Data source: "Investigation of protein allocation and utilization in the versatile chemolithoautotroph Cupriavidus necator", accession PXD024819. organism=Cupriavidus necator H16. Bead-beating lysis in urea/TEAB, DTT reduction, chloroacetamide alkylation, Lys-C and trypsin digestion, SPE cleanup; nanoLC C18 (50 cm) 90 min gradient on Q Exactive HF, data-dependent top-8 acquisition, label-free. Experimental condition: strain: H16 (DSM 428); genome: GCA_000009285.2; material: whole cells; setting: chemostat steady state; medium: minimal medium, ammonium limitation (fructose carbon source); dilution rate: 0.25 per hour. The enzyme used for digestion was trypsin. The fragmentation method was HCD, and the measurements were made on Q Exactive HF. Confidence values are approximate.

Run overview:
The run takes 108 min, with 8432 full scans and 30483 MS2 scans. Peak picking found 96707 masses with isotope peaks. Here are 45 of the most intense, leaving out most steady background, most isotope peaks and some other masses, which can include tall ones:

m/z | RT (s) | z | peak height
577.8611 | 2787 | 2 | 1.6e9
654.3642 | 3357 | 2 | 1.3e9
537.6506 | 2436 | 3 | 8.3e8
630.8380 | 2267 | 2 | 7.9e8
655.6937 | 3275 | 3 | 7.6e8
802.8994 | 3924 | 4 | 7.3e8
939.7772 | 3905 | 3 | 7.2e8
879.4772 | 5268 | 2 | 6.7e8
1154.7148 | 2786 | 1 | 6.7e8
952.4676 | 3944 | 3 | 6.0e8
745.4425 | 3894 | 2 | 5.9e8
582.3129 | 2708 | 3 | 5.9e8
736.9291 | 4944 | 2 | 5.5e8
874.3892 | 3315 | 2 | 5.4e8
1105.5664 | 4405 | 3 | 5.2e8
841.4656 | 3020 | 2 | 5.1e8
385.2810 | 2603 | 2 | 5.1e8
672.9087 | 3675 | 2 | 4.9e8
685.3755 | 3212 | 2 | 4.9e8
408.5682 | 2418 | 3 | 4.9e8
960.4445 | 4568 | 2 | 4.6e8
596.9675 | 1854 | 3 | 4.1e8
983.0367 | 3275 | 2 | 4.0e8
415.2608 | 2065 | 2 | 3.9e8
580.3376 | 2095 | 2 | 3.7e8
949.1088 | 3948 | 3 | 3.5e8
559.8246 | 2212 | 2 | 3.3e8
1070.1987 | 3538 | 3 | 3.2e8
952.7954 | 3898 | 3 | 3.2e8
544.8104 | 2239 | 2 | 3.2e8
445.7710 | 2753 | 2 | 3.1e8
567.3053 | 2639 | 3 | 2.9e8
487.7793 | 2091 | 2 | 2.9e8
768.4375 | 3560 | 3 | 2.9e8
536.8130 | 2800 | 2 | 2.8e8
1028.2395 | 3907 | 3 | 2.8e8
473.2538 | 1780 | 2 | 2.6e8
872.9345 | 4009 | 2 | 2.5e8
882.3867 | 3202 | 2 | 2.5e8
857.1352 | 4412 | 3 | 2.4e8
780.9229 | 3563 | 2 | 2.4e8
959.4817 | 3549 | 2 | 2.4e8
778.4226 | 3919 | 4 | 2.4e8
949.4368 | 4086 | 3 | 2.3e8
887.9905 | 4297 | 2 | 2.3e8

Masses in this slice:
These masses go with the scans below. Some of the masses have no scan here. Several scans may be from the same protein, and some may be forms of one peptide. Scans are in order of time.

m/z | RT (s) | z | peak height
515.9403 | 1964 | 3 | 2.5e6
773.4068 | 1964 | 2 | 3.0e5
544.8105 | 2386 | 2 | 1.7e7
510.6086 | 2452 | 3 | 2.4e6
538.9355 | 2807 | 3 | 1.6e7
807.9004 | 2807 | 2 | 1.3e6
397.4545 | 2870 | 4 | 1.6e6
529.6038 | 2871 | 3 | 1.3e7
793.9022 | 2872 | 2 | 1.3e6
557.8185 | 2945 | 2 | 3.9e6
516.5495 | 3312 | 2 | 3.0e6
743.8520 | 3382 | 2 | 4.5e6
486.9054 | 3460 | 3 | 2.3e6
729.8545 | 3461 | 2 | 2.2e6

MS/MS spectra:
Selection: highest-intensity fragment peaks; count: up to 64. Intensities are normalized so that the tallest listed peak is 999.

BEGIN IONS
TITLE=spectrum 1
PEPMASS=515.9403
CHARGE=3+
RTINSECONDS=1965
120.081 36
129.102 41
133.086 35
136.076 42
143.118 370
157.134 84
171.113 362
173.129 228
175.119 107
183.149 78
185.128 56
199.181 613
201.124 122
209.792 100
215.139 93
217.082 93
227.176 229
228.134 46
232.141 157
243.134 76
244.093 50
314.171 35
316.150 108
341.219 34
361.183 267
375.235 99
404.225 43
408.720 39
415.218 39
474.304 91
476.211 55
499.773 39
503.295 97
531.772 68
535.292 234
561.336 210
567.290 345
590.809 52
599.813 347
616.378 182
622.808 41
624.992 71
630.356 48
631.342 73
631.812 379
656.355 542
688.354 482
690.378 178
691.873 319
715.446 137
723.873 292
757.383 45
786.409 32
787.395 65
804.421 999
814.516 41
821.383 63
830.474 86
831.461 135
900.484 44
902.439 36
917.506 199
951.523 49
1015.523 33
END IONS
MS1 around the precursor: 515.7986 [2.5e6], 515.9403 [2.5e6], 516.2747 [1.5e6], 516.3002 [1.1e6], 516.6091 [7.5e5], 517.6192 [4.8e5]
Peak assignments: 143.118 a2, 171.113 b2, 175.119 y1, 232.141 y2, 314.171 internal-ALE, 361.183 y3, 408.720 y7++, 476.211 y4, 499.773 y9-CH4SO++, 531.772 y9++, 535.292 y10-CH4SO++, 567.290 y10++, 599.813 y11-CH4SO++, 622.808 y11-H2O++, 631.812 y11++, 656.355 y12-CH4SO++, 688.354 y12++, 691.873 y13-CH4SO++, 723.873 y13++
Best candidate: VALEAM[Oxidation]VLARN[Deamidated]EGR (high)
Source protein: Ribulose bisphosphate carboxylase large chain, chromosomal (cbbL1, Q0K1E0) (or a close relative)

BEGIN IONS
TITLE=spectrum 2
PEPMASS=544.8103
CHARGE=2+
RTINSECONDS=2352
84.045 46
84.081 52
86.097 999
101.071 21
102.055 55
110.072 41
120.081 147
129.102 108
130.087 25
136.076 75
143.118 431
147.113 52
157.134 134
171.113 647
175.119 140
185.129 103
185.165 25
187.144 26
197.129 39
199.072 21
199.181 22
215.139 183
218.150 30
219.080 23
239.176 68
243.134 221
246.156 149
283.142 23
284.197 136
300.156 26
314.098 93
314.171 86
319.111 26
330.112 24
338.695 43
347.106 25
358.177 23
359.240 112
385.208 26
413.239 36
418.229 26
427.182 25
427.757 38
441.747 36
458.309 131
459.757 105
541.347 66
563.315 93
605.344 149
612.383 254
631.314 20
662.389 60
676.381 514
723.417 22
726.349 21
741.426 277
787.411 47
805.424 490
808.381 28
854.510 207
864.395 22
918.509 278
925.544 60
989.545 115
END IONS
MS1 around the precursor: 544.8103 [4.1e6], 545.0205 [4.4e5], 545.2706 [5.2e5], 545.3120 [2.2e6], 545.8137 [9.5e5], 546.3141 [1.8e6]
Compared with scan 1, the neutral mass is about 457.19 Da lighter. Recurring here: scan 1's b2 and y1. Shifted by that mass, divided by the ion's charge: scan 1's y10++ to 338.695 (y6++ here), y12++ to 459.757 (y8++ here).
Peak assignments: 84.045 imm(E-H2O), 86.097 imm(L/I), 102.055 imm(E), 143.118 a2, 157.134 internal-AL-CO, 171.113 b2, 175.119 y1, 185.129 internal-AL, 215.139 internal-LE-CO, 219.080 internal-AM[Oxidation], 243.134 internal-LE, 246.156 y2, 284.197 b3, 314.171 internal-ALE, 338.695 y6++, 359.240 y3, 385.208 internal-ALEA, 413.239 b4, 427.757 y8-CH4SO++, 458.309 y4, 459.757 y8++, 541.347 y5-CH4SO, 605.344 y5, 612.383 y6-CH4SO, 631.314 b6, 676.381 y6, 741.426 y7-CH4SO, 787.411 y7-H2O, 805.424 y7, 854.510 y8-CH4SO, 918.509 y8, 925.544 y9-CH4SO, 989.545 y9
Best candidate: VALEAM[Oxidation]VLAR (high)
Source protein: Ribulose bisphosphate carboxylase large chain, chromosomal (cbbL1, Q0K1E0) (or a close relative)

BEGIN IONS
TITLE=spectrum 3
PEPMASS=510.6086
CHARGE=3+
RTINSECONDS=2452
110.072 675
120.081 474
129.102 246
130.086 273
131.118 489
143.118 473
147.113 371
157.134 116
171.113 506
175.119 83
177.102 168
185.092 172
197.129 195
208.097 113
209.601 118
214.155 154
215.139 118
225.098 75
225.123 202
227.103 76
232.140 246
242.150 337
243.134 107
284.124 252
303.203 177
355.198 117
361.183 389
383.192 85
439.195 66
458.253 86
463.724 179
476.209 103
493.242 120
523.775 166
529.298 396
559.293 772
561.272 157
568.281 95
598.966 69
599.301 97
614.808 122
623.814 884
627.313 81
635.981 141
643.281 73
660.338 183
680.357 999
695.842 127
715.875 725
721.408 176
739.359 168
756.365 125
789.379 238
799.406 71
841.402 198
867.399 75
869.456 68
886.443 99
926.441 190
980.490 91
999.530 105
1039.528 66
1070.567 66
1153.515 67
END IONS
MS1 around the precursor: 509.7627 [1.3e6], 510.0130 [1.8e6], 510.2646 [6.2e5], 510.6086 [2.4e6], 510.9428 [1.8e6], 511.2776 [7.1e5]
Against scan 1, this peptide measures about 16.00 Da lighter. The peaks in common include scan 1's b2, y1, y2, y3 and y4. Shifted by that mass, divided by the ion's charge: that scan's y9++ to 523.775, y10++ to 559.293, y11++ to 623.814, y12++ to 680.357, y13++ to 715.875.
Peak assignments: 143.118 a2, 171.113 b2, 175.119 y1, 232.140 y2, 361.183 y3, 458.253 y8++, 476.209 y4, 523.775 y9++, 559.293 y10++, 614.808 y11-H2O++, 623.814 y11++, 680.357 y12++, 715.875 y13++, 799.406 y7-NH3
Best candidate: VALEAMVLARN[Deamidated]EGR (high)
Source protein: Ribulose bisphosphate carboxylase large chain, chromosomal (cbbL1, Q0K1E0) (or a close relative)

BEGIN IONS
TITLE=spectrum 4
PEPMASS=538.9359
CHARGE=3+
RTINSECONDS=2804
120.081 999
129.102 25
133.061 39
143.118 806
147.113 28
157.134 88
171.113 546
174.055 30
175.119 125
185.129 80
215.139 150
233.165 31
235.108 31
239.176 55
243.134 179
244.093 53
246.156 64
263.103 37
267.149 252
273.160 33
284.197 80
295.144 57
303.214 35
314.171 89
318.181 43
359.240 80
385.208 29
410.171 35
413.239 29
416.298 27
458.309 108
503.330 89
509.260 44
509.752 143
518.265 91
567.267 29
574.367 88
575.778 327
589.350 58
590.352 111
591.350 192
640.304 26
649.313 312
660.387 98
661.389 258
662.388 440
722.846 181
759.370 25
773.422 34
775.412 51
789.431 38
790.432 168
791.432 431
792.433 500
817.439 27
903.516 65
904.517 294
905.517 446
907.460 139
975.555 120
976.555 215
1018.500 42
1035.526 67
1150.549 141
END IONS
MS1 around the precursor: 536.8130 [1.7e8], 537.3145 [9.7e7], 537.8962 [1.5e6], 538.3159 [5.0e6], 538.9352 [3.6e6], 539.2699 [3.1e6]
Peak assignments: 120.081 imm(F), 129.102 y1-H2O, 143.118 a2, 147.113 y1, 171.113 b2, 235.108 internal-FD-CO, 244.093 internal-DQ, 263.103 internal-FD, 267.149 internal-FF-CO, 295.144 internal-FF, 303.214 y2, 318.181 b3, 410.171 internal-FFD, 416.298 y3, 503.330 y4, 509.260 y8-H2O++, 509.752 y8-NH3++, 518.265 y8++, 567.267 y9-NH3++, 574.367 y5, 575.778 y9++, 640.304 y10-H2O++, 649.313 y10++, 722.846 y11++, 775.412 y6-NH3, 792.433 y6, 907.460 y7, 1018.500 y8-NH3, 1035.526 y8, 1150.549 y9
Best candidate: GLFFDQDW[Dioxidation]ASLRK (fairly high)
Source protein: Ribulose bisphosphate carboxylase large chain, chromosomal (cbbL1, Q0K1E0) (or a close relative)

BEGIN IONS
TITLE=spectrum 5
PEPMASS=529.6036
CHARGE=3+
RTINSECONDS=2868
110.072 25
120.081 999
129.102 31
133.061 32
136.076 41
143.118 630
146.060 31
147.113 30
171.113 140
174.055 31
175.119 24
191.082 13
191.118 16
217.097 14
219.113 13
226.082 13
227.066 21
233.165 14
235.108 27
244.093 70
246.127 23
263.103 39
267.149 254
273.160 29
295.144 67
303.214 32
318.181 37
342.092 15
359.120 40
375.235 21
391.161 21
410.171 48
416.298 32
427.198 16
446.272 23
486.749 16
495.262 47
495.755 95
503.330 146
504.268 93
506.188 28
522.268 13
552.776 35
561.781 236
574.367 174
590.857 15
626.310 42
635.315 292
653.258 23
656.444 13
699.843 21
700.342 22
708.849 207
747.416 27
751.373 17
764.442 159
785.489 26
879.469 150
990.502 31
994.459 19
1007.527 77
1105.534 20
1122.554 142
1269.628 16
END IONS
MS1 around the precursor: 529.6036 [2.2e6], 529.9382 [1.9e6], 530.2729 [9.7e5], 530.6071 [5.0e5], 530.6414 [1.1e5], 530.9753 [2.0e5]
Against scan 4, this peptide measures about 28.00 Da lighter. Recurring here: that scan's b2, b3, y1, y2, y3, y4 and y5. Moved by the same mass, divided by the ion's charge: scan 4's y6 to 764.442, y7 to 879.469, y8 to 1007.527, y8++ to 504.268, y9 to 1122.554.
Peak assignments: 120.081 imm(F), 129.102 y1-H2O, 143.118 a2, 147.113 y1, 171.113 b2, 235.108 internal-FD-CO, 244.093 internal-DQ, 263.103 internal-FD, 267.149 internal-FF-CO, 295.144 internal-FF, 303.214 y2, 318.181 b3, 359.120 internal-DQD, 391.161 internal-FDQ, 410.171 internal-FFD, 416.298 y3, 495.262 y8-H2O++, 495.755 y8-NH3++, 503.330 y4, 504.268 y8++, 506.188 internal-FDQD, 552.776 y9-H2O++, 561.781 y9++, 574.367 y5, 626.310 y10-H2O++, 635.315 y10++, 699.843 y11-H2O++, 700.342 y11-NH3++, 708.849 y11++, 747.416 y6-NH3, 764.442 y6, 879.469 y7, 990.502 y8-NH3, 1007.527 y8, 1105.534 y9-NH3, 1122.554 y9, 1269.628 y10
Best candidate: GLFFDQDW[Trp->Kynurenin]ASLRK (fairly high)
Source protein: Ribulose bisphosphate carboxylase large chain, chromosomal (cbbL1, Q0K1E0) (or a close relative)

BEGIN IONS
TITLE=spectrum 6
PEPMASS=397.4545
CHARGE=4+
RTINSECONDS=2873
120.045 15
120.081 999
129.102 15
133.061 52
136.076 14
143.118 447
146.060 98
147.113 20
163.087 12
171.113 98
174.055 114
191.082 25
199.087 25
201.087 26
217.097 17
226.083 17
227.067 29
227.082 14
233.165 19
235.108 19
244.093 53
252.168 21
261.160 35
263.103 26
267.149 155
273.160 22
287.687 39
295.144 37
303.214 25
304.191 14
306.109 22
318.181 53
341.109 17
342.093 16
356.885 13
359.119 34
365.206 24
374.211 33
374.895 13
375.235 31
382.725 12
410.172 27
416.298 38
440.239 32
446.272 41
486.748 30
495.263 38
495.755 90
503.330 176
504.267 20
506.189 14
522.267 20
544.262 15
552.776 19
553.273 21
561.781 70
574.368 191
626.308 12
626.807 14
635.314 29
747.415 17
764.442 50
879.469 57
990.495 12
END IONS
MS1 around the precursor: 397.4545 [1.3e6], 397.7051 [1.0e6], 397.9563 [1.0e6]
The same neutral mass as scan 5, in a different charge state and at about the same time. The peaks in common include that scan's y3, y4, y5, y6, y7, y8++, y9++ and y10++.
Peak assignments: 120.081 imm(F), 129.102 y1-H2O, 143.118 a2, 147.113 y1, 171.113 b2, 233.165 internal-LF-CO, 235.108 internal-FD-CO, 244.093 internal-DQ, 252.168 y4++, 261.160 internal-LF, 263.103 internal-FD, 267.149 internal-FF-CO, 287.687 y5++, 295.144 internal-FF, 303.214 y2, 306.109 internal-DW[Trp->Kynurenin], 318.181 b3, 359.119 internal-DQD, 374.211 y6-NH3++, 382.725 y6++, 410.172 internal-FFD, 416.298 y3, 440.239 y7++, 495.263 y8-H2O++, 495.755 y8-NH3++, 503.330 y4, 504.267 y8++, 506.189 internal-FDQD, 552.776 y9-H2O++, 553.273 y9-NH3++, 561.781 y9++, 574.368 y5, 626.308 y10-H2O++, 626.807 y10-NH3++, 635.314 y10++, 747.415 y6-NH3, 764.442 y6, 879.469 y7, 990.495 y8-NH3
Best candidate: GLFFDQDW[Trp->Kynurenin]ASLRK (fairly high)
Source protein: Ribulose bisphosphate carboxylase large chain, chromosomal (cbbL1, Q0K1E0) (or a close relative)

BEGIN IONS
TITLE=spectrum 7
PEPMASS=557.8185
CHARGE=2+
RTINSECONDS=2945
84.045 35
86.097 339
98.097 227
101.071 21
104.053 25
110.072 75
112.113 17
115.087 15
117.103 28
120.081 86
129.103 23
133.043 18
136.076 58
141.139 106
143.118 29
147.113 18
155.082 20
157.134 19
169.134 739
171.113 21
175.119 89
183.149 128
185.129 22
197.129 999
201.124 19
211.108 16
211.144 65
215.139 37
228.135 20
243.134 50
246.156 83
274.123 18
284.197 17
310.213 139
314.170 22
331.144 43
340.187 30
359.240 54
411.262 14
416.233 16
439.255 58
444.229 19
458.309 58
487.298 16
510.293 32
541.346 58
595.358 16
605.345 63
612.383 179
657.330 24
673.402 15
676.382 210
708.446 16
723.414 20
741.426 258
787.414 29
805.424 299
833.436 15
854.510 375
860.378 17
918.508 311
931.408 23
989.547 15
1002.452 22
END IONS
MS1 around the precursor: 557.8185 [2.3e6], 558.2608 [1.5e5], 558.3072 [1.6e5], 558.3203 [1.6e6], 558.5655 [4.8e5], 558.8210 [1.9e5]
Relative to scan 2, the neutral mass is about 26.02 Da heavier. Shared peaks include scan 2's y2, y3, y4, y5, y6, y7, y8 and y9. Shifted by that mass: scan 2's b2 to 197.129, b3 to 310.213, b4 to 439.255, b6 to 657.330.
Peak assignments: 84.045 imm(E-H2O), 86.097 imm(L/I), 98.097 a1, 104.053 imm(M), 157.134 internal-AL-CO, 169.134 a2, 175.119 y1, 185.129 internal-AL, 197.129 b2, 215.139 internal-LE-CO, 243.134 internal-LE, 246.156 y2, 284.197 internal-VLA, 310.213 b3, 314.170 internal-ALE, 359.240 y3, 411.262 a4, 439.255 b4, 458.309 y4, 510.293 b5, 541.346 y5-CH4SO, 605.345 y5, 612.383 y6-CH4SO, 657.330 b6, 676.382 y6, 741.426 y7-CH4SO, 787.414 y7-H2O, 805.424 y7, 854.510 y8-CH4SO, 918.508 y8, 989.547 y9
Best candidate: [Delta:H(2)C(2)]-VALEAM[Oxidation]VLAR (fairly high)
Source protein: Ribulose bisphosphate carboxylase large chain, chromosomal (cbbL1, Q0K1E0) (or a close relative)

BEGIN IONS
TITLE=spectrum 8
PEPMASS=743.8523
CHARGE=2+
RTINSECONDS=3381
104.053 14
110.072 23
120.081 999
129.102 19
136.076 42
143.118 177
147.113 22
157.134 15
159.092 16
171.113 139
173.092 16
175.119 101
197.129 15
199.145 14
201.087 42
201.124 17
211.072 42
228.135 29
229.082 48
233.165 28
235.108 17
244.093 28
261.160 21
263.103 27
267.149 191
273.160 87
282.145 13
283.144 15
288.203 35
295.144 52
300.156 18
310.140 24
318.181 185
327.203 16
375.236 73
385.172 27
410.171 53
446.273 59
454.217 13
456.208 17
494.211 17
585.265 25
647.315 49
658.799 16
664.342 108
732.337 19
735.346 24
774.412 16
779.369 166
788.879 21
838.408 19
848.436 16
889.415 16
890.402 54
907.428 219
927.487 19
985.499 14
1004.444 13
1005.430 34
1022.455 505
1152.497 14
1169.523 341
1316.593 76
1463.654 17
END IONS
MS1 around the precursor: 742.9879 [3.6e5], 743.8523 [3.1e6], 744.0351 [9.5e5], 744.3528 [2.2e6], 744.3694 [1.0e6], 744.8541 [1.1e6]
Against scan 4, the neutral mass is about 128.10 Da lighter. The peaks in common include that scan's b2 and b3. Moved by the same mass: that scan's y2 to 175.119 (y1 here), y3 to 288.203 (y2 here), y4 to 375.236 (y3 here), y5 to 446.273 (y4 here), y6 to 664.342 (y5 here).
Peak assignments: 120.081 imm(F), 143.118 a2, 159.092 imm(W), 171.113 b2, 175.119 y1, 201.124 internal-SL, 233.165 internal-LF-CO, 235.108 internal-FD-CO, 244.093 internal-DQ, 261.160 internal-LF, 263.103 internal-FD, 267.149 internal-FF-CO, 288.203 y2, 295.144 internal-FF, 318.181 b3, 375.236 y3, 410.171 internal-FFD, 446.273 y4, 454.217 y7++, 585.265 y9++, 647.315 y5-NH3, 658.799 y10++, 664.342 y5, 735.346 precursor-NH3++, 779.369 y6, 889.415 y7-H2O, 890.402 y7-NH3, 907.428 y7, 1004.444 y8-H2O, 1005.430 y8-NH3, 1022.455 y8, 1152.497 y9-NH3, 1169.523 y9, 1316.593 y10
Best candidate: GLFFDQDW[Dioxidation]ASLR (fairly high)
Source protein: Ribulose bisphosphate carboxylase large chain, chromosomal (cbbL1, Q0K1E0) (or a close relative)

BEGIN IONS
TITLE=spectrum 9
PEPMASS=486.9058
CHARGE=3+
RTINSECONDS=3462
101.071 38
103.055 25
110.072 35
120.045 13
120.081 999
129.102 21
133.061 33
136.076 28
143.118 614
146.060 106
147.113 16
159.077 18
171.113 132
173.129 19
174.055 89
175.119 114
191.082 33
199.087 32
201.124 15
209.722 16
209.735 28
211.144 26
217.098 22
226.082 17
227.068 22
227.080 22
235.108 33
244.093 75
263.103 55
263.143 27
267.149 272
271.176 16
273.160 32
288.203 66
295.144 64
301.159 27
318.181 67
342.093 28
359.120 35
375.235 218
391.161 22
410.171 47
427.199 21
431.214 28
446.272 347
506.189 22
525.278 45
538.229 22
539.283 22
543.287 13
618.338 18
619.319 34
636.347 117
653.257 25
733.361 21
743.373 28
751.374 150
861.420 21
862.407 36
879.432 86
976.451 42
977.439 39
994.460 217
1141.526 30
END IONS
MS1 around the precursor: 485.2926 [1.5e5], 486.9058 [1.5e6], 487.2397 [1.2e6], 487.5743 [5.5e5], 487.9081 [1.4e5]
Against scan 6, the neutral mass is about 128.09 Da lighter. Recurring here: that scan's b2 and b3. Moved by the same mass: that scan's y2 to 175.119 (y1 here), y3 to 288.203 (y2 here), y4 to 375.235 (y3 here), y5 to 446.272 (y4 here), y6 to 636.347 (y5 here).
Peak assignments: 101.071 imm(Q), 120.081 imm(F), 143.118 a2, 159.077 internal-AS, 171.113 b2, 173.129 internal-SL-CO, 175.119 y1, 201.124 internal-SL, 235.108 internal-FD-CO, 244.093 internal-DQ, 263.103 internal-FD, 267.149 internal-FF-CO, 271.176 y2-NH3, 288.203 y2, 295.144 internal-FF, 318.181 b3, 359.120 internal-DQD, 375.235 y3, 391.161 internal-FDQ, 410.171 internal-FFD, 431.214 y7-H2O++, 446.272 y4, 506.189 internal-FDQD, 538.229 internal-FFDQ, 618.338 y5-H2O, 619.319 y5-NH3, 636.347 y5, 733.361 y6-H2O, 751.374 y6, 861.420 y7-H2O, 862.407 y7-NH3, 879.432 y7, 976.451 y8-H2O, 977.439 y8-NH3, 994.460 y8, 1141.526 y9
Best candidate: GLFFDQDW[Trp->Kynurenin]ASLR (fairly high)
Source protein: Ribulose bisphosphate carboxylase large chain, chromosomal (cbbL1, Q0K1E0) (or a close relative)

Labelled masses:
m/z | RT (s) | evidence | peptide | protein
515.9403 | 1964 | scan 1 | VALEAM[Oxidation]VLARN[Deamidated]EGR | cbbL1 (or a close relative)
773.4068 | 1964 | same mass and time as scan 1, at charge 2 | VALEAM[Oxidation]VLARN[Deamidated]EGR | cbbL1 (or a close relative)
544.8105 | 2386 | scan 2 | VALEAM[Oxidation]VLAR | cbbL1 (or a close relative)
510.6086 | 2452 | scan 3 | VALEAMVLARN[Deamidated]EGR | cbbL1 (or a close relative)
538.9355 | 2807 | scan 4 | GLFFDQDW[Dioxidation]ASLRK | cbbL1 (or a close relative)
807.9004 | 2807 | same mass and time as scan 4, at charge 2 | GLFFDQDW[Dioxidation]ASLRK | cbbL1 (or a close relative)
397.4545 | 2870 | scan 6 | GLFFDQDW[Trp->Kynurenin]ASLRK | cbbL1 (or a close relative)
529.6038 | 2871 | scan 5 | GLFFDQDW[Trp->Kynurenin]ASLRK | cbbL1 (or a close relative)
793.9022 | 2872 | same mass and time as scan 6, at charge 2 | GLFFDQDW[Trp->Kynurenin]ASLRK | cbbL1 (or a close relative)
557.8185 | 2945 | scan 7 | [Delta:H(2)C(2)]-VALEAM[Oxidation]VLAR | cbbL1 (or a close relative)
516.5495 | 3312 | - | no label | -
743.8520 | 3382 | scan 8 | GLFFDQDW[Dioxidation]ASLR | cbbL1 (or a close relative)
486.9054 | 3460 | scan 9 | GLFFDQDW[Trp->Kynurenin]ASLR | cbbL1 (or a close relative)
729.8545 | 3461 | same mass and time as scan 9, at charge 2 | GLFFDQDW[Trp->Kynurenin]ASLR | cbbL1 (or a close relative)

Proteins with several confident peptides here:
- Scans 1, 2, 3, 4, 5, 6, 7, 8 and 9: 4 peptides of Ribulose bisphosphate carboxylase large chain, chromosomal (cbbL1, Q0K1E0). These scans cover residues 363-375 and 424-437 of its 486 residues. Each could also come from a close relative.